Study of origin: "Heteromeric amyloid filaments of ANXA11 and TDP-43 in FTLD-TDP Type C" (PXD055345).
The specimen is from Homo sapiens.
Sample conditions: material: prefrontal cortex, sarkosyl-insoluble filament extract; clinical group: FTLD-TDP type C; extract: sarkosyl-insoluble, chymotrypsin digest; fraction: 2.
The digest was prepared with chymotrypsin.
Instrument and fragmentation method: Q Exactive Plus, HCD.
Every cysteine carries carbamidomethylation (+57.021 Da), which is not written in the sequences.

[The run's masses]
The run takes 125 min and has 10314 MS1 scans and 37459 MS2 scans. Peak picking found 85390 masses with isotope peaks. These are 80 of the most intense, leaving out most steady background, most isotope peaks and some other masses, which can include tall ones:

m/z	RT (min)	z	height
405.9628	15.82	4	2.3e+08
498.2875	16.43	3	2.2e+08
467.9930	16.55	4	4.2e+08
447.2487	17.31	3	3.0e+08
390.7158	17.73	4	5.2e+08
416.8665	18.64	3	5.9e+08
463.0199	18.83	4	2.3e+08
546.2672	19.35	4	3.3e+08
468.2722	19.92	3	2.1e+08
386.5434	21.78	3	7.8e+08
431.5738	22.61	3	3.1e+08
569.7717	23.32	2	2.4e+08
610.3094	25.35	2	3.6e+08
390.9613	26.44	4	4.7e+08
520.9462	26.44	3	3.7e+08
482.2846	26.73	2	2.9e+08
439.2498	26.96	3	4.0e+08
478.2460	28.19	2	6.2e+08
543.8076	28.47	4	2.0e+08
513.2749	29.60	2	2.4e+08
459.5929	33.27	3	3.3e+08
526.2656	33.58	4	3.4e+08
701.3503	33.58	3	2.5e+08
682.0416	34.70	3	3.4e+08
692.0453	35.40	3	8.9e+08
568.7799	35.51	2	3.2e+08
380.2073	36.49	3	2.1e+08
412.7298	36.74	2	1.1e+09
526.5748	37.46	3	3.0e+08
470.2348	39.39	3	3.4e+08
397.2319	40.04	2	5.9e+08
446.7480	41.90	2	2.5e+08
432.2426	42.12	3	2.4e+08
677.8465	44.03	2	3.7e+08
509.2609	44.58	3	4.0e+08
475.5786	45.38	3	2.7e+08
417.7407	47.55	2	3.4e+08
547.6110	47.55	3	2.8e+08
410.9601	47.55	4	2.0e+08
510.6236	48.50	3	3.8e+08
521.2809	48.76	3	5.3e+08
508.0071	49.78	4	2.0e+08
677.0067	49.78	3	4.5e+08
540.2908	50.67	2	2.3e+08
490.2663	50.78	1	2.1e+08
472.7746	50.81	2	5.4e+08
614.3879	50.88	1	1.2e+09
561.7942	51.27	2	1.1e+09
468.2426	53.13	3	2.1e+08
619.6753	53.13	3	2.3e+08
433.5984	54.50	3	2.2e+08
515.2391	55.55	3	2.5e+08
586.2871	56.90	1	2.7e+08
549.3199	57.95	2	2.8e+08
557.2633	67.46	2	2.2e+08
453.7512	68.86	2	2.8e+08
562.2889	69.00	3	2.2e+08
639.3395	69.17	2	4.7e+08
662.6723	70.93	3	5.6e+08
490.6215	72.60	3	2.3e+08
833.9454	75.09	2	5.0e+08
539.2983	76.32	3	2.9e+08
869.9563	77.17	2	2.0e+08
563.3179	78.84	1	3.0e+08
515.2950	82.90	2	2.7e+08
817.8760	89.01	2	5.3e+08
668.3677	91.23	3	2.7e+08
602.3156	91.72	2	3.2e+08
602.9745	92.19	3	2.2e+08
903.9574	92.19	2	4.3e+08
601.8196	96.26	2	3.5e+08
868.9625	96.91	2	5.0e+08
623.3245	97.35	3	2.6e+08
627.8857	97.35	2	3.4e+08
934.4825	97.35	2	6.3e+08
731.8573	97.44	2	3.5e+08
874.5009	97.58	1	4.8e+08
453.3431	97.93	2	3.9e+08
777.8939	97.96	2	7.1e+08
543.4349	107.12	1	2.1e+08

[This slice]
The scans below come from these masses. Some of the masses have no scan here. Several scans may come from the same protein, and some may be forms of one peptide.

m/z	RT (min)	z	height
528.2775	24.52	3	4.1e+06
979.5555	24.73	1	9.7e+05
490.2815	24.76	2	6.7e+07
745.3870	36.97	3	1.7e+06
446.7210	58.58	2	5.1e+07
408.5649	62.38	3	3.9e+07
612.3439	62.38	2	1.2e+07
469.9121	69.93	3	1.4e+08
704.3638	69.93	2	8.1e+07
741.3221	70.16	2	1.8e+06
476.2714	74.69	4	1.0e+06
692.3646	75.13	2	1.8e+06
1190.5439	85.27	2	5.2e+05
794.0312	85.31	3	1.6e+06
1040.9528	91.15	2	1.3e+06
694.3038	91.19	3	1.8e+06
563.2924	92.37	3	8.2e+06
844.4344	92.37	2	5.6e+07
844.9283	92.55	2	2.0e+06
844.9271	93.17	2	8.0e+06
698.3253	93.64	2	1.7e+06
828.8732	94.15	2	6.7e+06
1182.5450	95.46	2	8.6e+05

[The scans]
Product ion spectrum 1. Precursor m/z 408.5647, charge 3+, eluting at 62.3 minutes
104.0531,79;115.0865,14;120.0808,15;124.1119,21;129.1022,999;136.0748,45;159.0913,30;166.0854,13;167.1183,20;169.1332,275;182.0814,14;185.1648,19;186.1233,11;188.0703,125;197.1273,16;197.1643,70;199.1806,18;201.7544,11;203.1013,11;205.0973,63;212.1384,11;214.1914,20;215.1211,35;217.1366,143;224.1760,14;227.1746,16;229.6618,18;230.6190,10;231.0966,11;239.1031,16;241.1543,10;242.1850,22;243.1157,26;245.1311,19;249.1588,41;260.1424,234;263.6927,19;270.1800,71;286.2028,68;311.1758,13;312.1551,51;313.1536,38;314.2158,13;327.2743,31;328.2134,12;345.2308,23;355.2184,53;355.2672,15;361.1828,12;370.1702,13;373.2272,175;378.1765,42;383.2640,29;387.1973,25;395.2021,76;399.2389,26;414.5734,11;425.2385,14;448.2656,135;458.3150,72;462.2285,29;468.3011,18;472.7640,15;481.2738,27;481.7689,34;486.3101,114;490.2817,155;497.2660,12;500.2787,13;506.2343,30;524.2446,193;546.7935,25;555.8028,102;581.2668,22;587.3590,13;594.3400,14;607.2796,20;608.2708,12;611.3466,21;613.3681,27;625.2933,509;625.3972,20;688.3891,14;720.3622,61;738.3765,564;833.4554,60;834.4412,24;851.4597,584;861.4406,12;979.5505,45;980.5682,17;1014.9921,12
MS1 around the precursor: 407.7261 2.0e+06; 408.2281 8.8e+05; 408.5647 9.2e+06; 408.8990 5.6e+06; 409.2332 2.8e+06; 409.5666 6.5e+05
Fragment ions: [(182.0814, "y1"), (239.1031, "y2"), (395.2021, "y3"), (524.2446, "y4"), (625.2933, "y5"), (313.1536, "y5 2+"), (738.3765, "y6"), (851.4597, "y7"), (979.5505, "y8"), (490.2817, "y8 2+"), (555.8028, "y9 2+"), (245.1311, "b2"), (373.2272, "b3"), (486.3101, "b4"), (378.1765, "y3-NH3"), (506.2343, "y4-H2O"), (607.2796, "y5-H2O"), (608.2708, "y5-NH3"), (720.3622, "y6-H2O"), (361.1828, "y6-NH3 2+"), (833.4554, "y7-H2O"), (834.4412, "y7-NH3"), (481.2738, "y8-H2O 2+"), (481.7689, "y8-NH3 2+"), (546.7935, "y9-H2O 2+"), (355.2184, "b3-H2O"), (468.3011, "b4-H2O"), (217.1366, "a2"), (345.2308, "a3"), (458.3150, "a4"), (199.1806, "int. IL-CO"), (203.1013, "int. TE-CO"), (214.1914, "int. KI-CO"), (227.1746, "int. IL"), (231.0966, "int. TE"), (242.1850, "int. KI"), (260.1424, "int. MK"), (355.2672, "int. KIL"), (387.1973, "int. TER"), (500.2787, "int. LTER"), (104.0531, "M immonium"), (136.0748, "Y immonium")]
Sequence: LMKILTERGY (confident)
From: Actin, cytoplasmic 1 (ACTB, P60709) (or a close relative)

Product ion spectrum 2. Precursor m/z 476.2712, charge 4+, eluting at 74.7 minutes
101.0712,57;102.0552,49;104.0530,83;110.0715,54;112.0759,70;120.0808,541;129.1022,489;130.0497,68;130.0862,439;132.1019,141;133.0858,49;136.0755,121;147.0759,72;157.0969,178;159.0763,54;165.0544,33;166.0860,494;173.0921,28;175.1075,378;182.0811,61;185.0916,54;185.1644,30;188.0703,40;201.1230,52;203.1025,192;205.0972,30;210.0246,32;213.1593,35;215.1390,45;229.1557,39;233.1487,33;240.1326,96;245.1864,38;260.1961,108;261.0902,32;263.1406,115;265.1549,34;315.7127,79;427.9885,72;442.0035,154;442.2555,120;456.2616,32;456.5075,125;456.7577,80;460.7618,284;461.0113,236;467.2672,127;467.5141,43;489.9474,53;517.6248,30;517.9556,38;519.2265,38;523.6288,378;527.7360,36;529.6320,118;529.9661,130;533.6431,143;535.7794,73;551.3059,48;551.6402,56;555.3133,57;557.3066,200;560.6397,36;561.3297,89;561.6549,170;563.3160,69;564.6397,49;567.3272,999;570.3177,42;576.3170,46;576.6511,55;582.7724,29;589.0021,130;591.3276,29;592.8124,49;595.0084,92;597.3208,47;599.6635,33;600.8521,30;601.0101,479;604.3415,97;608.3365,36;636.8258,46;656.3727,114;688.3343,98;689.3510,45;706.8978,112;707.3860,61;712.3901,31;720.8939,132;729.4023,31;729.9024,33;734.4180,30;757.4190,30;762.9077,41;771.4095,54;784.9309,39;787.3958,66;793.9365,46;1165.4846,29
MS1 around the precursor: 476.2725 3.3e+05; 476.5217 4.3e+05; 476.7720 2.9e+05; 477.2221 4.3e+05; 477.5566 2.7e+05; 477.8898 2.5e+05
Fragment ions: [(132.1019, "y1"), (260.1961, "y2"), (315.7127, "y5 2+"), (533.6431, "y13 3+"), (567.3272, "y14 3+"), (601.0101, "y15 3+"), (203.1025, "b2"), (636.8258, "b11 2+"), (757.4190, "b13 2+"), (185.0916, "b2-H2O"), (175.1075, "a2"), (102.0552, "E immonium")]
Sequence: TTTAEREIVRDIKEKL (probable)
From: Actin, cytoplasmic 1 (ACTB, P60709) (or a close relative)

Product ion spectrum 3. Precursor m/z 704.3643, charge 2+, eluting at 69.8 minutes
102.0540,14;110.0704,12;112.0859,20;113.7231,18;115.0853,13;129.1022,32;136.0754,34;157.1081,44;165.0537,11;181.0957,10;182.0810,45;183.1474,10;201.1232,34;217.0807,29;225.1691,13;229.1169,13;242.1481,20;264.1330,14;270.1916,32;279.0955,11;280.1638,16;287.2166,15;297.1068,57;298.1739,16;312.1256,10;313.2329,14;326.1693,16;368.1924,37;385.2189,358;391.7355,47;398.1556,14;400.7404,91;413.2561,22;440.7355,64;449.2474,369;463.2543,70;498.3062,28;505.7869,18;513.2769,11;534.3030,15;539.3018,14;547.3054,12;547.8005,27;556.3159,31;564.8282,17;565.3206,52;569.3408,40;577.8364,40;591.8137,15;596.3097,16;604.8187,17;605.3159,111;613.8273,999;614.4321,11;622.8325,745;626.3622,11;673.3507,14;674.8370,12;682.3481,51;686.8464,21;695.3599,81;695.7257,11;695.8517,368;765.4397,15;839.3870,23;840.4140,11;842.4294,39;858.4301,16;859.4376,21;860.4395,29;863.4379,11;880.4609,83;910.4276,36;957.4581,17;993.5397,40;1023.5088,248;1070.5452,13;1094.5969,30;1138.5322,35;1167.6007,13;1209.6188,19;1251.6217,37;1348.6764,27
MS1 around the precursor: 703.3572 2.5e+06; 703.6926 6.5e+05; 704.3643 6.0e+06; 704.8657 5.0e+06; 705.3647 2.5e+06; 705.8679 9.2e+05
Fragment ions: [(182.0810, "y1"), (297.1068, "y2"), (398.1556, "y3"), (839.3870, "y7"), (910.4276, "y8"), (1023.5088, "y9"), (1138.5322, "y10"), (1251.6217, "y11"), (270.1916, "b2"), (385.2189, "b3"), (498.3062, "b4"), (569.3408, "b5"), (626.3622, "b6"), (391.7355, "b7 2+"), (449.2474, "b8 2+"), (505.7869, "b9 2+"), (556.3159, "b10 2+"), (613.8273, "b11 2+"), (279.0955, "y2-H2O"), (368.1924, "b3-NH3"), (765.4397, "b7-NH3"), (880.4609, "b8-NH3"), (440.7355, "b8-NH3 2+"), (993.5397, "b9-NH3"), (1094.5969, "b10-NH3"), (547.3054, "b10-H2O 2+"), (547.8005, "b10-NH3 2+"), (1209.6188, "b11-NH3"), (604.8187, "b11-H2O 2+"), (605.3159, "b11-NH3 2+"), (695.3599, "p-H2O 2+"), (695.8517, "p-NH3 2+"), (201.1232, "int. LD-CO"), (217.0807, "int. TD"), (229.1169, "int. LD"), (242.1481, "int. LAG"), (112.0859, "R-NH3 immonium"), (136.0754, "Y immonium")]
Sequence: RLDLAGRDLTDY (confident)
From: Actin, cytoplasmic 1 (ACTB, P60709) (or a close relative)

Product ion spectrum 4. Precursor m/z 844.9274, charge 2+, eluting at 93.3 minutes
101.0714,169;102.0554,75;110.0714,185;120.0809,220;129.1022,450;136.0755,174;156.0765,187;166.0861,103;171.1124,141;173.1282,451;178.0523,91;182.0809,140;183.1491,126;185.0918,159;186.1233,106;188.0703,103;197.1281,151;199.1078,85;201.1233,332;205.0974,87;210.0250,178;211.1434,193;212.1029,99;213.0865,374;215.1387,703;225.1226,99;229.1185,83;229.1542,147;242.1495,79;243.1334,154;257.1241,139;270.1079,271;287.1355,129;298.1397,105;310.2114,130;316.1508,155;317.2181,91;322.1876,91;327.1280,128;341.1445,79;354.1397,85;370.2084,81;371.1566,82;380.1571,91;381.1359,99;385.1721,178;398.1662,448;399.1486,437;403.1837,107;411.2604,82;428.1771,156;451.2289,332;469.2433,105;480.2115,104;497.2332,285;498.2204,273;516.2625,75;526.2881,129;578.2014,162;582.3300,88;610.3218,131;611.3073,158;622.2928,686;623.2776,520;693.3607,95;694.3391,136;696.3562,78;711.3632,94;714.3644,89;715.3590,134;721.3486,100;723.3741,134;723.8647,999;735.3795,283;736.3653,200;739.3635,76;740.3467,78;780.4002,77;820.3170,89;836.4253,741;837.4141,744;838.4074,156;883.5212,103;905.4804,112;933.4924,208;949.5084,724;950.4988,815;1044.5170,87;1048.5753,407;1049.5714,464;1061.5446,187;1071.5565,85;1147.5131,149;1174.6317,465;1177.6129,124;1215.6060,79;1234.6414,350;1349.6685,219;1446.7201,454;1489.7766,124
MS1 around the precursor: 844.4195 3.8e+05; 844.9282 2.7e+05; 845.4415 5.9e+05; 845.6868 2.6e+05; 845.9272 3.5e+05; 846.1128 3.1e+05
Fragment ions: [(166.0861, "y1"), (322.1876, "y2"), (451.2289, "y3"), (623.2776, "y5"), (736.3653, "y6"), (837.4141, "y7"), (950.4988, "y8"), (1049.5714, "y9"), (1177.6129, "y10"), (1234.6414, "y11"), (1349.6685, "y12"), (1446.7201, "y13"), (723.8647, "y13 2+"), (780.4002, "y14 2+"), (243.1334, "b2"), (739.3635, "b7"), (715.3590, "y13-NH3 2+"), (225.1226, "b2-H2O"), (721.3486, "b7-H2O"), (1048.5753, "b10-H2O"), (102.0554, "a1"), (215.1387, "a2"), (711.3632, "a7"), (171.1124, "int. IG"), (183.1491, "int. LP-CO"), (185.0918, "int. PD-CO"), (211.1434, "int. LP"), (213.0865, "int. PD"), (270.1079, "int. PDG"), (398.1662, "int. PDGQ"), (497.2332, "int. PDGQV"), (610.3218, "int. PDGQVI"), (101.0714, "Q immonium"), (120.0809, "F immonium")]
Sequence: ELPDGQVITIGN[+0.9840]ERF (likely) / ELPDGQ[+0.9840]VITIGNERF (unlikely)
From: Actin, cytoplasmic 1 (ACTB, P60709) (or a close relative)

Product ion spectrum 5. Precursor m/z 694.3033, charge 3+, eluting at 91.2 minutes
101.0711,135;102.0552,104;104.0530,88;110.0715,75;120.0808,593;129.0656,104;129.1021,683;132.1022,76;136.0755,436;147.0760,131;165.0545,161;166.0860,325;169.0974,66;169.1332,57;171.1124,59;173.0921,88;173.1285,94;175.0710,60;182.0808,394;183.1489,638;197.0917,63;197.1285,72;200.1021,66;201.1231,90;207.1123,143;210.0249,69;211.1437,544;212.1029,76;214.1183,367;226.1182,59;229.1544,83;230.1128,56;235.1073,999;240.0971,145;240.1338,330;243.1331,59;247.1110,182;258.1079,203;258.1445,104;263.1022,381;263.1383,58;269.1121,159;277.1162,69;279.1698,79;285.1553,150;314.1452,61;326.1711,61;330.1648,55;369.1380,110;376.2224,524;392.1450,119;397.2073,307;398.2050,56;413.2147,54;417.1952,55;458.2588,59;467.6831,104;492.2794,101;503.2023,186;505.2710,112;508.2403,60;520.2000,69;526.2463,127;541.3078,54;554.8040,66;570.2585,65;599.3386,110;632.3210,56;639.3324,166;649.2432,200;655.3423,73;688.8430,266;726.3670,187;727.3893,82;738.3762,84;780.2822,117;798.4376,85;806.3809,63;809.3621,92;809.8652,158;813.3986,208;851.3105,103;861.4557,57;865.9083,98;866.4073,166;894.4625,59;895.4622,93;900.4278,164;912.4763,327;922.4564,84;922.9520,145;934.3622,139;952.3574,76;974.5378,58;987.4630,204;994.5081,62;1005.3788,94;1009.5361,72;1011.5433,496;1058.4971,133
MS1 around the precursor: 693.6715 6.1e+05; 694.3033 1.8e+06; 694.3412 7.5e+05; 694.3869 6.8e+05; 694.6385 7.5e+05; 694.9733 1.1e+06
Fragment ions: [(182.0808, "y1"), (269.1121, "y2"), (397.2073, "y3"), (526.2463, "y4"), (639.3324, "y5"), (726.3670, "y6"), (813.3986, "y7"), (900.4278, "y8"), (987.4630, "y9"), (1058.4971, "y10"), (263.1022, "b2"), (392.1450, "b3"), (520.2000, "b4"), (649.2432, "b5"), (780.2822, "b6"), (851.3105, "b7"), (952.3574, "b8"), (508.2403, "y4-H2O"), (934.3622, "b8-H2O"), (1005.3788, "b9-H2O"), (235.1073, "a2"), (212.1029, "int. AAS-H2O"), (230.1128, "int. AAS"), (330.1648, "int. SLE"), (417.1952, "int. SSLE"), (458.2588, "int. SLEK"), (101.0711, "Q immonium"), (102.0552, "E immonium"), (104.0530, "M immonium"), (120.0808, "F immonium"), (136.0755, "Y immonium")]
Sequence: DFEQEMATAASSSSLEKSY (confident)
From: Actin, cytoplasmic 1 (ACTB, P60709) (or a close relative)

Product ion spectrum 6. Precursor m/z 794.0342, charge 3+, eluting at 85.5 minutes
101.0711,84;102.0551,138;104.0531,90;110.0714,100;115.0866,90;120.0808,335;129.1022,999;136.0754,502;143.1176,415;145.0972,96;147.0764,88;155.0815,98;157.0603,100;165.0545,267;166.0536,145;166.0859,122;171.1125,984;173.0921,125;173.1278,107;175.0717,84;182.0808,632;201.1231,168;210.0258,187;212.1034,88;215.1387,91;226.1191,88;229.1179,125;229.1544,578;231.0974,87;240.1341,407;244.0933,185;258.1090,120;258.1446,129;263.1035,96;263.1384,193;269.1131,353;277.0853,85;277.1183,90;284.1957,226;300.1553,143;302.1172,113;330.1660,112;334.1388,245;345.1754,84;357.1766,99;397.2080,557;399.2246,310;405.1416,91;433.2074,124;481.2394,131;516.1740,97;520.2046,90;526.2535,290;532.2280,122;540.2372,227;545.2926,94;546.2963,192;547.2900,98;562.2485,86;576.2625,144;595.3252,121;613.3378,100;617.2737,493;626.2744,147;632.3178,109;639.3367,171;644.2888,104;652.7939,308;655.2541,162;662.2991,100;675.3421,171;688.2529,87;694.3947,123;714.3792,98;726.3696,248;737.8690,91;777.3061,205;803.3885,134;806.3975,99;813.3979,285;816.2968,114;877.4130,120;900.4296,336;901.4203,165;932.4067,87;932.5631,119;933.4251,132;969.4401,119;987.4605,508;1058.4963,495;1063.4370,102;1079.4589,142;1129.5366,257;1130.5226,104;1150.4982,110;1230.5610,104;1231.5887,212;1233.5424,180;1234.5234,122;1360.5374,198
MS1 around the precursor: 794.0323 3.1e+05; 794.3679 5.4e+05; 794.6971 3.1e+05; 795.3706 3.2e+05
Against scan 5, this peptide measures about 299.19 Da heavier. The peaks in common include that scan's y3, y4, y5, y6, y7, y8, y9 and y10. Moved by the same mass: scan 5's b6 to 1079.4589 (b9 here), b7 to 1150.4982 (b10 here).
Fragment ions: [(182.0808, "y1"), (269.1131, "y2"), (397.2080, "y3"), (526.2535, "y4"), (639.3367, "y5"), (726.3696, "y6"), (813.3979, "y7"), (900.4296, "y8"), (987.4605, "y9"), (1058.4963, "y10"), (1129.5366, "y11"), (1230.5610, "y12"), (171.1125, "b2"), (284.1957, "b3"), (399.2246, "b4"), (546.2963, "b5"), (675.3421, "b6"), (803.3885, "b7"), (1079.4589, "b9"), (1150.4982, "b10"), (969.4401, "y9-H2O"), (1233.5424, "b11-H2O"), (1234.5234, "b11-NH3"), (143.1176, "a2"), (145.0972, "int. AT-CO"), (147.0764, "int. SS-CO"), (155.0815, "int. AT-H2O"), (157.0603, "int. SS-H2O"), (173.0921, "int. AT"), (173.1278, "int. SL-CO"), (175.0717, "int. SS"), (201.1231, "int. SL"), (229.1179, "int. LD"), (240.1341, "int. EK-H2O"), (258.1090, "int. EQ"), (258.1446, "int. EK"), (263.1035, "int. DF"), (277.0853, "int. EM[+15.9949]"), (277.1183, "int. FE"), (300.1553, "int. ALD"), (330.1660, "int. SLE"), (345.1754, "int. EKS"), (405.1416, "int. QEM[+15.9949]"), (520.2046, "int. DFEQ"), (101.0711, "Q immonium"), (102.0551, "E immonium"), (104.0531, "M immonium"), (120.0808, "F immonium"), (136.0754, "Y immonium")]
Sequence: VALDFEQEM[+15.9949]ATAASSSSLEKSY (confident)
From: Actin, cytoplasmic 1 (ACTB, P60709) (or a close relative)

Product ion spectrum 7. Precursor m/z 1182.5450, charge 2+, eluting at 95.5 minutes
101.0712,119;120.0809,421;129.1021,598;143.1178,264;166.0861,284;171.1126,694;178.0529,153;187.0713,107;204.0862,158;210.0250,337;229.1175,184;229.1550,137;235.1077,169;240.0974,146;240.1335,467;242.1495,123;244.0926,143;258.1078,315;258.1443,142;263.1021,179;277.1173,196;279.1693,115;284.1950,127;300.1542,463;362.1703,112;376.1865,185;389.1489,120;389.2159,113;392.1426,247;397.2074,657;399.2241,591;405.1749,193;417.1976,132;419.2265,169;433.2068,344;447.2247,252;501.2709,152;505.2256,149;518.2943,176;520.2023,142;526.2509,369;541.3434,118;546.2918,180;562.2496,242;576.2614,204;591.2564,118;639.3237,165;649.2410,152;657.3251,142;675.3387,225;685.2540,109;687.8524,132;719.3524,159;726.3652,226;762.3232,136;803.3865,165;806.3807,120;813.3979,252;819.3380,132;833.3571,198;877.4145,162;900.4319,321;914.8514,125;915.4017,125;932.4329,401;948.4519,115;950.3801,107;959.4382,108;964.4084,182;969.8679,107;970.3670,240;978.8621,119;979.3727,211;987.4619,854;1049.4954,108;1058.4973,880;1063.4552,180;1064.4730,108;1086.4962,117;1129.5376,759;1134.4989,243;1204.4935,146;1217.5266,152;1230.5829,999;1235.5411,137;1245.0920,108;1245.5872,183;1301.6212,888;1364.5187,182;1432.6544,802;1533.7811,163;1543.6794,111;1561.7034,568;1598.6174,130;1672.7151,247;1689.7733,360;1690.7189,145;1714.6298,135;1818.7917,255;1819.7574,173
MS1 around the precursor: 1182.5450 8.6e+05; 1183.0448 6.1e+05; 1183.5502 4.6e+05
Against scan 6, the neutral mass is about 16.01 Da lighter. Recurring here: that scan's y4, y6, y7, y8, y9, y10, y11 and y12. Shifted by that mass: that scan's b10 to 1134.4989.
Fragment ions: [(397.2074, "y3"), (526.2509, "y4"), (726.3652, "y6"), (813.3979, "y7"), (900.4319, "y8"), (987.4619, "y9"), (1058.4973, "y10"), (1129.5376, "y11"), (1230.5829, "y12"), (1301.6212, "y13"), (1432.6544, "y14"), (1561.7034, "y15"), (1689.7733, "y16"), (1818.7917, "y17"), (171.1126, "b2"), (284.1950, "b3"), (399.2241, "b4"), (546.2918, "b5"), (675.3387, "b6"), (803.3865, "b7"), (932.4329, "b8"), (1134.4989, "b10"), (1543.6794, "y15-H2O"), (1672.7151, "y16-NH3"), (657.3251, "b6-H2O"), (915.4017, "b8-NH3"), (143.1178, "a2"), (518.2943, "a5"), (229.1175, "int. LD"), (235.1077, "int. DF-CO"), (240.0974, "int. EQ-H2O"), (240.1335, "int. EK-H2O"), (258.1078, "int. EQ"), (258.1443, "int. EK"), (263.1021, "int. DF"), (277.1173, "int. FE"), (300.1542, "int. ALD"), (376.1865, "int. LDF"), (389.1489, "int. QEM"), (392.1426, "int. DFE"), (405.1749, "int. FEQ"), (417.1976, "int. SSLE"), (447.2247, "int. ALDF"), (505.2256, "int. LDFE"), (520.2023, "int. DFEQ"), (101.0712, "Q immonium"), (120.0809, "F immonium")]
Sequence: VALDFEQEMATAASSSSLEKSY (confident)
From: Actin, cytoplasmic 1 (ACTB, P60709) (or a close relative)

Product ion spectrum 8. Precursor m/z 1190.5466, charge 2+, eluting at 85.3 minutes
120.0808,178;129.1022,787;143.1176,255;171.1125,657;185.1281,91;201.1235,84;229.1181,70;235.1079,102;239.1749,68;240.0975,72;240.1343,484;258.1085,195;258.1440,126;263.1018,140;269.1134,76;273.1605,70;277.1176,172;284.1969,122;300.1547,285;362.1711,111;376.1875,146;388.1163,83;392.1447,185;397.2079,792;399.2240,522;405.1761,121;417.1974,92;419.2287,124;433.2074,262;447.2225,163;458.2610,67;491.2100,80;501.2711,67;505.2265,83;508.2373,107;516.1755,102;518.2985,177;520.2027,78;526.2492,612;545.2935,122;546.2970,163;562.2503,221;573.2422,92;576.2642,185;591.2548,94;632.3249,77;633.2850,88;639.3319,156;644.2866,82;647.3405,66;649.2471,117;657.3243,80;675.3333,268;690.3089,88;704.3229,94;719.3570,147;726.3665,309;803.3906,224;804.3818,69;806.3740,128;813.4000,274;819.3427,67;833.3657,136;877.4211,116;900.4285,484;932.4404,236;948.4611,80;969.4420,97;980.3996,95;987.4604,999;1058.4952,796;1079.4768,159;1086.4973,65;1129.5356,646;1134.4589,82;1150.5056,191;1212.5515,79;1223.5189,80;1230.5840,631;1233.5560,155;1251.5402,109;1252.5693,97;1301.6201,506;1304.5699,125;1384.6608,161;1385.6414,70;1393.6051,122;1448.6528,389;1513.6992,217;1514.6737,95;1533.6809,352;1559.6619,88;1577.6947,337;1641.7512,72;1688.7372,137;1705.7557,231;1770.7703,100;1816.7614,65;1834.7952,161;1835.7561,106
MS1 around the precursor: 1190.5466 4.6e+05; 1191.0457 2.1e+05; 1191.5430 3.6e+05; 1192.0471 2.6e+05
The same neutral mass as scan 6, at another charge and at about the same time. The peaks in common include scan 6's y5, y6, y7, y8, y9, y10, y11 and y12.
Fragment ions: [(269.1134, "y2"), (397.2079, "y3"), (526.2492, "y4"), (639.3319, "y5"), (726.3665, "y6"), (813.4000, "y7"), (900.4285, "y8"), (987.4604, "y9"), (1058.4952, "y10"), (1129.5356, "y11"), (1230.5840, "y12"), (1301.6201, "y13"), (1448.6528, "y14"), (1577.6947, "y15"), (1705.7557, "y16"), (1834.7952, "y17"), (171.1125, "b2"), (284.1969, "b3"), (399.2240, "b4"), (546.2970, "b5"), (675.3333, "b6"), (803.3906, "b7"), (932.4404, "b8"), (1079.4768, "b9"), (1150.5056, "b10"), (508.2373, "y4-H2O"), (969.4420, "y9-H2O"), (1384.6608, "y14-CH4SO"), (1513.6992, "y15-CH4SO"), (1641.7512, "y16-CH4SO"), (1688.7372, "y16-NH3"), (657.3243, "b6-H2O"), (1304.5699, "b12-H2O"), (143.1176, "a2"), (518.2985, "a5"), (647.3405, "a6"), (185.1281, "int. AL"), (201.1235, "int. SL"), (229.1181, "int. LD"), (235.1079, "int. DF-CO"), (240.0975, "int. EQ-H2O"), (240.1343, "int. EK-H2O"), (258.1085, "int. EQ"), (258.1440, "int. EK"), (263.1018, "int. DF"), (277.1176, "int. FE"), (300.1547, "int. ALD"), (376.1875, "int. LDF"), (392.1447, "int. DFE"), (405.1761, "int. FEQ"), (417.1974, "int. SSLE"), (447.2225, "int. ALDF"), (458.2610, "int. SLEK"), (505.2265, "int. LDFE"), (520.2027, "int. DFEQ"), (120.0808, "F immonium")]
Sequence: VALDFEQEM[+15.9949]ATAASSSSLEKSY (confident)
From: Actin, cytoplasmic 1 (ACTB, P60709) (or a close relative)

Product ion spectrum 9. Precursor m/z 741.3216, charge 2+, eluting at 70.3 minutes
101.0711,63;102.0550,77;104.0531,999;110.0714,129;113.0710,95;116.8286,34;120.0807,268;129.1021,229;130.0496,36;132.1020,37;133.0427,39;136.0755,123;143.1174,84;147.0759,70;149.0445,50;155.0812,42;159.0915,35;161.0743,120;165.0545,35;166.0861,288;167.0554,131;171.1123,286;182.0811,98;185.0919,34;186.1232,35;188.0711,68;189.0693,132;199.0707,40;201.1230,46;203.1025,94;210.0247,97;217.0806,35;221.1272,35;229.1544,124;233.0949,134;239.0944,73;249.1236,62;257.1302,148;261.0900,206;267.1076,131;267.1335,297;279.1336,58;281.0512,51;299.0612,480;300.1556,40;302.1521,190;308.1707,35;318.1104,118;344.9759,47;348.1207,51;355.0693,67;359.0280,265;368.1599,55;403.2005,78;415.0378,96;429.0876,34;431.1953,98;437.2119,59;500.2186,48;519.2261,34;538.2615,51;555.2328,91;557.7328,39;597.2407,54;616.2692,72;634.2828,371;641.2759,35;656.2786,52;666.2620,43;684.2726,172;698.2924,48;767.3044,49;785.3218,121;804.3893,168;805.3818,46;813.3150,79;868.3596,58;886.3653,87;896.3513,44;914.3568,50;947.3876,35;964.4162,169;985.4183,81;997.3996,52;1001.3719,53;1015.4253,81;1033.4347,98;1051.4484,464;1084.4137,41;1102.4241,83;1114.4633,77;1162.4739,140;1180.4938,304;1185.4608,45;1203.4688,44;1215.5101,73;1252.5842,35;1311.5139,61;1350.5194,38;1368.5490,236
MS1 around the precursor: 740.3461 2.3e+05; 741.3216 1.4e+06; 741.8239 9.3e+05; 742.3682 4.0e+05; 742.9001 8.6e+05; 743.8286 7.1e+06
Fragment ions: [(166.0861, "y1"), (267.1335, "y2"), (634.2828, "y5"), (804.3893, "y7"), (964.4162, "y8"), (1051.4484, "y9"), (1180.4938, "y10"), (1368.5490, "y12"), (171.1123, "b2"), (302.1521, "b3"), (431.1953, "b4"), (985.4183, "b9"), (1114.4633, "b10"), (557.7328, "b10 2+"), (1215.5101, "b11"), (249.1236, "y2-H2O"), (616.2692, "y5-H2O"), (1033.4347, "y9-H2O"), (1162.4739, "y10-H2O"), (500.2186, "b5-H2O"), (143.1174, "a2"), (403.2005, "a4"), (161.0743, "int. GM-CO"), (185.0919, "int. TT-H2O"), (189.0693, "int. GM"), (199.0707, "int. ES-H2O"), (203.1025, "int. TT"), (217.0806, "int. ES"), (233.0949, "int. ME-CO"), (261.0900, "int. ME"), (267.1076, "int. HE"), (308.1707, "int. GIH"), (318.1104, "int. GME"), (348.1207, "int. MES"), (437.2119, "int. GIHE"), (102.0550, "E immonium"), (104.0531, "M immonium"), (110.0714, "H immonium"), (120.0807, "F immonium"), (133.0427, "C(cam) immonium")]
Sequence: LGMESCGIHETTF (confident)
From: Actin, cytoplasmic 1 (ACTB, P60709) (or a close relative)

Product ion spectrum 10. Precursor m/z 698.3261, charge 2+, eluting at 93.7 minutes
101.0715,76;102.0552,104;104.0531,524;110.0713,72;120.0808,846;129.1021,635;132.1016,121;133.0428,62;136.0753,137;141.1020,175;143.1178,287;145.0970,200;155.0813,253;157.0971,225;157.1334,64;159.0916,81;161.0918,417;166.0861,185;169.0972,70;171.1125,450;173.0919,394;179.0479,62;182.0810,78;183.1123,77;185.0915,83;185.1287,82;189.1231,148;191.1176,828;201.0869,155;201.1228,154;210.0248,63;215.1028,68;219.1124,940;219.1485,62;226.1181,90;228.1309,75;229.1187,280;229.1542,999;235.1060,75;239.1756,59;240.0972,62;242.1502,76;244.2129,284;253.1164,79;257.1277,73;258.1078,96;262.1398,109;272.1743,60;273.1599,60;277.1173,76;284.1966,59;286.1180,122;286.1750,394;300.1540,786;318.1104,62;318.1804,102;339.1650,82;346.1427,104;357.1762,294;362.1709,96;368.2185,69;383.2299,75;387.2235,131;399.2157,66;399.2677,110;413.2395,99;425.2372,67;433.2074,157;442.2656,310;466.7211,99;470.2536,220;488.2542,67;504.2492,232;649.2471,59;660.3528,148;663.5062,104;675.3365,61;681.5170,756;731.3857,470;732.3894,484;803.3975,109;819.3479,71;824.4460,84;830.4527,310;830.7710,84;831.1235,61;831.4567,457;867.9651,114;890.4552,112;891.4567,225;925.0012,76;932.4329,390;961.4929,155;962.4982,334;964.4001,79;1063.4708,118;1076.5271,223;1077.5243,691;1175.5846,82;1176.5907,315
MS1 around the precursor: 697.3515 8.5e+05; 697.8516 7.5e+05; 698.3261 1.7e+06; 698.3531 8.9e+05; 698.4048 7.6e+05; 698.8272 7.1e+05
Compared with scan 7, this peptide measures about 968.44 Da lighter. Recurring here: scan 7's b2, b3, b6, b7 and b8. Shifted by that mass: scan 7's y12 to 262.1398 (y3 here).
Fragment ions: [(161.0918, "y2"), (262.1398, "y3"), (171.1125, "b2"), (284.1966, "b3"), (675.3365, "b6"), (803.3975, "b7"), (932.4329, "b8"), (1063.4708, "b9"), (143.1178, "a2"), (101.0715, "Q immonium"), (102.0552, "E immonium"), (104.0531, "M immonium"), (120.0808, "F immonium")]
Sequence: VALDFEQEMATAA (confident)
From: Actin, cytoplasmic 1 (ACTB, P60709) (or a close relative)

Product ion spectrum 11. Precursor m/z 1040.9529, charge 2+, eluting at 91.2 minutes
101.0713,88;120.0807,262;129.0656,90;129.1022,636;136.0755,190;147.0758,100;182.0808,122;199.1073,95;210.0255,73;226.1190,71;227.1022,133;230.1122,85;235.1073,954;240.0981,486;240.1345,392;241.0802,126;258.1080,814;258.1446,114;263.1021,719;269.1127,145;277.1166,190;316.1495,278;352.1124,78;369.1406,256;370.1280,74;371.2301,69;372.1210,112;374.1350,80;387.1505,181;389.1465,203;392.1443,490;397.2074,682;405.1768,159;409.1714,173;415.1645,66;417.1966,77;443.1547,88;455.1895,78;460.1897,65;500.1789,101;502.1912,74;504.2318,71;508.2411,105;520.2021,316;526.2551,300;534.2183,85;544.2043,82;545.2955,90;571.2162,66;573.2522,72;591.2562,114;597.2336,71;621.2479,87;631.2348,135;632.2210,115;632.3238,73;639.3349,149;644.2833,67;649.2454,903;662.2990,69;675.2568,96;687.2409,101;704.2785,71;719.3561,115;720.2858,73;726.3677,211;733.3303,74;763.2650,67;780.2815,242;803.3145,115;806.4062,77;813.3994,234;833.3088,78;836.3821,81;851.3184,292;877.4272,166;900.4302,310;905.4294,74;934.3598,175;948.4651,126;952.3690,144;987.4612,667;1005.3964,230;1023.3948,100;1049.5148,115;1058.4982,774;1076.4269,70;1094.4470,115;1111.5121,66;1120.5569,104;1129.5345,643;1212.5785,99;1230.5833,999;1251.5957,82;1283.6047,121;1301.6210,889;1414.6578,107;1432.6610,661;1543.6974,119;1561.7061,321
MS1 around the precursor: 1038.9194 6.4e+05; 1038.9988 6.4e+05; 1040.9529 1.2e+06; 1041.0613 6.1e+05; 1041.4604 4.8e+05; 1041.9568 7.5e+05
The same neutral mass as scan 5, at another charge and at about the same time. Shared peaks include that scan's y3, y4, y5, y6, y7, y8, y9 and y10.
Fragment ions: [(182.0808, "y1"), (269.1127, "y2"), (397.2074, "y3"), (526.2551, "y4"), (639.3349, "y5"), (726.3677, "y6"), (813.3994, "y7"), (900.4302, "y8"), (987.4612, "y9"), (1058.4982, "y10"), (1129.5345, "y11"), (1230.5833, "y12"), (1301.6210, "y13"), (1432.6610, "y14"), (1561.7061, "y15"), (263.1021, "b2"), (392.1443, "b3"), (520.2021, "b4"), (649.2454, "b5"), (780.2815, "b6"), (851.3184, "b7"), (952.3690, "b8"), (1094.4470, "b10"), (508.2411, "y4-H2O"), (1212.5785, "y12-H2O"), (1283.6047, "y13-H2O"), (1414.6578, "y14-H2O"), (1543.6974, "y15-H2O"), (836.3821, "y16-H2O 2+"), (374.1350, "b3-H2O"), (502.1912, "b4-H2O"), (631.2348, "b5-H2O"), (632.2210, "b5-NH3"), (763.2650, "b6-NH3"), (833.3088, "b7-H2O"), (934.3598, "b8-H2O"), (1005.3964, "b9-H2O"), (1076.4269, "b10-H2O"), (235.1073, "a2"), (621.2479, "a5"), (230.1122, "int. AAS"), (240.0981, "int. EQ-H2O"), (240.1345, "int. EK-H2O"), (258.1080, "int. EQ"), (258.1446, "int. EK"), (277.1166, "int. FE"), (369.1406, "int. EQE-H2O"), (371.2301, "int. LEK"), (387.1505, "int. EQE"), (389.1465, "int. QEM"), (405.1768, "int. FEQ"), (417.1966, "int. SSLE"), (534.2183, "int. FEQE"), (101.0713, "Q immonium"), (120.0807, "F immonium"), (136.0755, "Y immonium")]
Sequence: DFEQEMATAASSSSLEKSY (confident)
From: Actin, cytoplasmic 1 (ACTB, P60709) (or a close relative)

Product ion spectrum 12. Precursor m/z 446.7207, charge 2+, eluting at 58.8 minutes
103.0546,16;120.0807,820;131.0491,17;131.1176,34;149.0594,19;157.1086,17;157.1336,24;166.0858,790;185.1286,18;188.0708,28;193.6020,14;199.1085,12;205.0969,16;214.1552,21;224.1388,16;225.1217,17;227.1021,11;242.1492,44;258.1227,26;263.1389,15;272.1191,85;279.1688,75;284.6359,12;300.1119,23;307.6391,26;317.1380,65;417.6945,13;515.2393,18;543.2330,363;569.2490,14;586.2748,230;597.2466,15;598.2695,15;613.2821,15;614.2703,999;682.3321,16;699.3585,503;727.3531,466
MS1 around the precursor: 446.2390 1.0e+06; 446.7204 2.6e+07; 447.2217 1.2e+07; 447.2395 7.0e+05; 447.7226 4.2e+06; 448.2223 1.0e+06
Fragment ions: [(166.0858, "y1"), (279.1688, "y2"), (317.1380, "b2"), (543.2330, "b4"), (272.1191, "b4 2+"), (614.2703, "b5"), (307.6391, "b5 2+"), (727.3531, "b6"), (300.1119, "b2-NH3"), (597.2466, "b5-NH3"), (515.2393, "a4"), (586.2748, "a5"), (699.3585, "a6"), (157.1336, "int. AL-CO"), (185.1286, "int. AL"), (199.1085, "int. PE-CO"), (227.1021, "int. PE"), (120.0807, "F immonium")]
Sequence: RCPEALF (possible) / RCPEAIF (unlikely)
From: Actin, cytoplasmic 1 (ACTB, P60709) (or a close relative), if the peptide is right

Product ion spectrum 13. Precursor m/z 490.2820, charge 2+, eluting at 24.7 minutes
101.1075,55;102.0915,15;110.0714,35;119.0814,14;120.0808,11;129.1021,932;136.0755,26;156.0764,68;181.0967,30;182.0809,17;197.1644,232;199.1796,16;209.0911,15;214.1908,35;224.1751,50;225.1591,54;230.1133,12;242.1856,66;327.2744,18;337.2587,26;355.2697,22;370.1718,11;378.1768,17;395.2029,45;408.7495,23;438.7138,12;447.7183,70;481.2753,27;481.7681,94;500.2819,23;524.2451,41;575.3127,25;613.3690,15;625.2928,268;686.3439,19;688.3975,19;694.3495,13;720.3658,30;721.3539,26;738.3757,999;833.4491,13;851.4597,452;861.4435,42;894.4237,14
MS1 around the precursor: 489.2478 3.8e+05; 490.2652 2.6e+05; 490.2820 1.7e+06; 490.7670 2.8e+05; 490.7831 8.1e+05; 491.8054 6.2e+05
Compared with scan 1, this peptide measures about 244.12 Da lighter. Shared peaks include that scan's y1, y3, y4, y5, y6 and y7. Shifted by that mass: scan 1's b4 to 242.1856 (b2 here).
Fragment ions: [(182.0809, "y1"), (395.2029, "y3"), (524.2451, "y4"), (625.2928, "y5"), (738.3757, "y6"), (851.4597, "y7"), (242.1856, "b2"), (355.2697, "b3"), (378.1768, "y3-NH3"), (720.3658, "y6-H2O"), (721.3539, "y6-NH3"), (833.4491, "y7-H2O"), (224.1751, "b2-H2O"), (225.1591, "b2-NH3"), (337.2587, "b3-H2O"), (101.1075, "a1"), (214.1908, "a2"), (327.2744, "a3"), (481.2753, "p-H2O 2+"), (481.7681, "p-NH3 2+"), (500.2819, "int. LTER"), (136.0755, "Y immonium")]
Sequence: KILTERGY (confident)
From: Actin, cytoplasmic 1 (ACTB, P60709) (or a close relative)

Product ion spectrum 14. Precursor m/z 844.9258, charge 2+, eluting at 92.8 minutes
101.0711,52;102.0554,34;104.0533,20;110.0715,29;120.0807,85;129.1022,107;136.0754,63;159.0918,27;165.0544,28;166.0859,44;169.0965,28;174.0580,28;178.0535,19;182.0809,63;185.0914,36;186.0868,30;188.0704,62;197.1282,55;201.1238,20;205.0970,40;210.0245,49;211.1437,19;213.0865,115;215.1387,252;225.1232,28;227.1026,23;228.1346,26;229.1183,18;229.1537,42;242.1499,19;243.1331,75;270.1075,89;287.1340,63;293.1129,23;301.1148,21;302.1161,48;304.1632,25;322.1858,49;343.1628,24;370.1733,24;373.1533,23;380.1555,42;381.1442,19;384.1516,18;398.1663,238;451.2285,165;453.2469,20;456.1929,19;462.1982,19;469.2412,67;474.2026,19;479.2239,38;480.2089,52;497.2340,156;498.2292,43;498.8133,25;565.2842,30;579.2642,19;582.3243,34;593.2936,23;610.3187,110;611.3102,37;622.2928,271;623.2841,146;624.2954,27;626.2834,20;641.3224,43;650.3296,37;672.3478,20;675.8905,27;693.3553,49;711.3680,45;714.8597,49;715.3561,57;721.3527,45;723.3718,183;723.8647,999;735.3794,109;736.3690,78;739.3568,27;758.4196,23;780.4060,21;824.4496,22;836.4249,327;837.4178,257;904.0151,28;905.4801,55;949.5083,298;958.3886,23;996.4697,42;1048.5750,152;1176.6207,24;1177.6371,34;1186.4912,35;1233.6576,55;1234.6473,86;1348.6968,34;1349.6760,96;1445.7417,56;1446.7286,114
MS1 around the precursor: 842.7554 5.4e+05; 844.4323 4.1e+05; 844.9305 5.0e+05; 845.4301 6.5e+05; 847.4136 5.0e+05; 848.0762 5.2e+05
Fragment ions: [(166.0859, "y1"), (322.1858, "y2"), (451.2285, "y3"), (622.2928, "y5"), (735.3794, "y6"), (836.4249, "y7"), (949.5083, "y8"), (1048.5750, "y9"), (1234.6473, "y11"), (1349.6760, "y12"), (1446.7286, "y13"), (723.8647, "y13 2+"), (780.4060, "y14 2+"), (243.1331, "b2"), (714.8597, "y13-H2O 2+"), (715.3561, "y13-NH3 2+"), (225.1232, "b2-H2O"), (102.0554, "a1"), (215.1387, "a2"), (185.0914, "int. PD-CO"), (201.1238, "int. Q[+0.9840]V-CO"), (211.1437, "int. LP"), (213.0865, "int. PD"), (229.1183, "int. Q[+0.9840]V"), (270.1075, "int. PDG"), (301.1148, "int. GNE"), (120.0807, "F immonium")]
Sequence: ELPDGQ[+0.9840]VITIGNERF (likely) / ELPDGQVITIGNERF isolated at M+1 (unlikely)
From: Actin, cytoplasmic 1 (ACTB, P60709) (or a close relative)

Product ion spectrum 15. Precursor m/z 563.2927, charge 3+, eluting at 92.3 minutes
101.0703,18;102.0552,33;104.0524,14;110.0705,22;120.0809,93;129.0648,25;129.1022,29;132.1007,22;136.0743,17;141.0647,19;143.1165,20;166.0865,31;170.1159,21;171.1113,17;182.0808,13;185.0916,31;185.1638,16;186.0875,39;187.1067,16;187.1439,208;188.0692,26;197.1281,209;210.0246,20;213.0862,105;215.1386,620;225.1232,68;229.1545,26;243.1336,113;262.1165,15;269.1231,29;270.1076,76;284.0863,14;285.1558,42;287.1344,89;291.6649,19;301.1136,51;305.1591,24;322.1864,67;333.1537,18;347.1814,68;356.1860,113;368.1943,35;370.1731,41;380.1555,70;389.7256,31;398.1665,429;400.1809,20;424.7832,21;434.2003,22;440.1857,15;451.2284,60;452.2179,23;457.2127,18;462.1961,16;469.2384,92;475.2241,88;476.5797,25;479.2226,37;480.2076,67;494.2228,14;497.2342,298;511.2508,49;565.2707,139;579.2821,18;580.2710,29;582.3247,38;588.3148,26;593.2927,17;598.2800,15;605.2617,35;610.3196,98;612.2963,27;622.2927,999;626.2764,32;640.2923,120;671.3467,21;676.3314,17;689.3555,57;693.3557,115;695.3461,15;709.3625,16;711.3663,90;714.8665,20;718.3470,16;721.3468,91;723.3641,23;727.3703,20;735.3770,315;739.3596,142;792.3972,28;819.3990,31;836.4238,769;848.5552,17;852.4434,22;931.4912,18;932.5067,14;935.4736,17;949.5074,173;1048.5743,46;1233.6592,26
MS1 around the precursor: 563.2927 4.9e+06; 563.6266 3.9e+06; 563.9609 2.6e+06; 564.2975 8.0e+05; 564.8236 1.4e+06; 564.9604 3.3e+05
Fragment ions: [(166.0865, "y1"), (322.1864, "y2"), (451.2284, "y3"), (565.2707, "y4"), (622.2927, "y5"), (735.3770, "y6"), (368.1943, "y6 2+"), (836.4238, "y7"), (949.5074, "y8"), (1048.5743, "y9"), (1233.6592, "y11"), (723.3641, "y13 2+"), (243.1336, "b2"), (640.2923, "b6"), (739.3596, "b7"), (852.4434, "b8"), (305.1591, "y2-NH3"), (434.2003, "y3-NH3"), (605.2617, "y5-NH3"), (718.3470, "y6-NH3"), (819.3990, "y7-NH3"), (931.4912, "y8-H2O"), (225.1232, "b2-H2O"), (494.2228, "b5-H2O"), (721.3468, "b7-H2O"), (935.4736, "b9-H2O"), (102.0552, "a1"), (215.1386, "a2"), (612.2963, "a6"), (711.3663, "a7"), (143.1165, "int. IG-CO"), (171.1113, "int. IG"), (185.0916, "int. PD-CO"), (186.0875, "int. GQ"), (213.0862, "int. PD"), (270.1076, "int. PDG"), (285.1558, "int. GQV"), (301.1136, "int. DGQ"), (398.1665, "int. PDGQ"), (400.1809, "int. DGQV"), (457.2127, "int. GNER"), (497.2342, "int. PDGQV"), (610.3196, "int. PDGQVI"), (101.0703, "Q immonium"), (120.0809, "F immonium")]
Sequence: ELPDGQVITIGNERF (confident)
From: Actin, cytoplasmic 1 (ACTB, P60709) (or a close relative)

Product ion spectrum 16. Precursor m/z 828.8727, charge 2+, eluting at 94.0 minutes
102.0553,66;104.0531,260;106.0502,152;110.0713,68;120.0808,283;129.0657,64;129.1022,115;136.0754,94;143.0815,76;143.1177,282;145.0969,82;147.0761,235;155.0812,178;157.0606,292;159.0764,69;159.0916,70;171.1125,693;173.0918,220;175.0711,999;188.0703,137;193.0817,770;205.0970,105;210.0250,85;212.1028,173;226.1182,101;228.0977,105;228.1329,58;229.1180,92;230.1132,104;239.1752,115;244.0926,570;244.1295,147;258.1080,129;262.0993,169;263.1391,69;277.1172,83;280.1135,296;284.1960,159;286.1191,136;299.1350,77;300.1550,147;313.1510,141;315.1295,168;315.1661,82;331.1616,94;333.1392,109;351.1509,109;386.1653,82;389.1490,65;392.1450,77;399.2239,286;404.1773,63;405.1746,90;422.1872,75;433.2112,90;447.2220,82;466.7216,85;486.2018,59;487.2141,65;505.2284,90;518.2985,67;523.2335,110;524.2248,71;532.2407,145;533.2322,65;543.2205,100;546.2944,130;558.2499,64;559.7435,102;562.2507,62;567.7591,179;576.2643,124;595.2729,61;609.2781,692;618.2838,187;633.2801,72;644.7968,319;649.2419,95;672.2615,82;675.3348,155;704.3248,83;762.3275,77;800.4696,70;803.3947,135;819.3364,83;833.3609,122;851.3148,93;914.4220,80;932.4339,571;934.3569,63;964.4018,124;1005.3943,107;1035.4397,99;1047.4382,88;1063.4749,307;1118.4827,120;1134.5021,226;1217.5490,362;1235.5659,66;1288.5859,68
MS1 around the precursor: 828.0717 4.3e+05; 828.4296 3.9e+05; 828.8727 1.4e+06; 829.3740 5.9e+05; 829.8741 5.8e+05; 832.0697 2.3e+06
Against scan 10, the neutral mass is about 261.09 Da heavier. Recurring here: that scan's b2, b3, b6, b7, b8 and b9. Shifted by that mass: that scan's y2 to 422.1872 (y5 here), y3 to 523.2335 (y6 here).
Fragment ions: [(106.0502, "y1"), (193.0817, "y2"), (280.1135, "y3"), (351.1509, "y4"), (422.1872, "y5"), (523.2335, "y6"), (171.1125, "b2"), (284.1960, "b3"), (399.2239, "b4"), (546.2944, "b5"), (675.3348, "b6"), (803.3947, "b7"), (932.4339, "b8"), (1063.4749, "b9"), (1134.5021, "b10"), (1235.5659, "b11"), (175.0711, "y2-H2O"), (262.0993, "y3-H2O"), (333.1392, "y4-H2O"), (404.1773, "y5-H2O"), (505.2284, "y6-H2O"), (576.2643, "y7-H2O"), (964.4018, "y10-H2O"), (914.4220, "b8-H2O"), (1217.5490, "b11-H2O"), (1288.5859, "b12-H2O"), (143.1177, "a2"), (518.2985, "a5"), (143.0815, "int. AA"), (145.0969, "int. AT-CO"), (155.0812, "int. AT-H2O"), (159.0764, "int. AS"), (173.0918, "int. AT"), (212.1028, "int. AAS-H2O"), (226.1182, "int. ATA-H2O"), (229.1180, "int. LD"), (230.1132, "int. AAS"), (244.1295, "int. ATA"), (258.1080, "int. EQ"), (277.1172, "int. FE"), (300.1550, "int. ALD"), (315.1661, "int. ATAA"), (331.1616, "int. TAAS"), (389.1490, "int. QEM"), (392.1450, "int. DFE"), (405.1746, "int. FEQ"), (447.2220, "int. ALDF"), (102.0553, "E immonium"), (104.0531, "M immonium"), (120.0808, "F immonium")]
Sequence: VALDFEQEMATAASSS (confident)
From: Actin, cytoplasmic 1 (ACTB, P60709) (or a close relative)

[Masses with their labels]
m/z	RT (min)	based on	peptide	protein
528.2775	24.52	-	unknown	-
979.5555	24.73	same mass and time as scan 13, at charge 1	KILTERGY	ACTB (or a close relative)
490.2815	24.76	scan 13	KILTERGY	ACTB (or a close relative)
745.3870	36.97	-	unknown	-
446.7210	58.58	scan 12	RCPEALF (uncertain)	ACTB (or a close relative), if the peptide is right
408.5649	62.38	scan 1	LMKILTERGY	ACTB (or a close relative)
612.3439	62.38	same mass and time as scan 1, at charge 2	LMKILTERGY	ACTB (or a close relative)
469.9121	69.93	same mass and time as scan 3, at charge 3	RLDLAGRDLTDY	ACTB (or a close relative)
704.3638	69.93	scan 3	RLDLAGRDLTDY	ACTB (or a close relative)
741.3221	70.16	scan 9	LGMESCGIHETTF	ACTB (or a close relative)
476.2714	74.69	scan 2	TTTAEREIVRDIKEKL	ACTB (or a close relative)
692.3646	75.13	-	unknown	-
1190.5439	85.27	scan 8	VALDFEQEM[+15.9949]ATAASSSSLEKSY	ACTB (or a close relative)
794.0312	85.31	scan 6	VALDFEQEM[+15.9949]ATAASSSSLEKSY	ACTB (or a close relative)
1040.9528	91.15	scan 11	DFEQEMATAASSSSLEKSY	ACTB (or a close relative)
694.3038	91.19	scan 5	DFEQEMATAASSSSLEKSY	ACTB (or a close relative)
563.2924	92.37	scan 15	ELPDGQVITIGNERF	ACTB (or a close relative)
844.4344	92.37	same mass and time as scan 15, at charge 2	ELPDGQVITIGNERF	ACTB (or a close relative)
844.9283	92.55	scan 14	ELPDGQ[+0.9840]VITIGNERF (uncertain)	ACTB (or a close relative)
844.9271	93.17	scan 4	ELPDGQVITIGN[+0.9840]ERF (site uncertain)	ACTB (or a close relative)
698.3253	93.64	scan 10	VALDFEQEMATAA	ACTB (or a close relative)
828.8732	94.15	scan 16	VALDFEQEMATAASSS	ACTB (or a close relative)
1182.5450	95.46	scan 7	VALDFEQEMATAASSSSLEKSY	ACTB (or a close relative)

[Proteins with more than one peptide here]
- Scans 1, 2, 3, 4, 5, 6, 7, 8, 9, 10, 11, 13, 14, 15 and 16: 10 peptides of Actin, cytoplasmic 1 (ACTB, P60709). These scans cover residues 177-198, 201-216, 219-255 and 267-279 of its 375 residues. Each could also come from a close relative. Scan 12 may belong here too.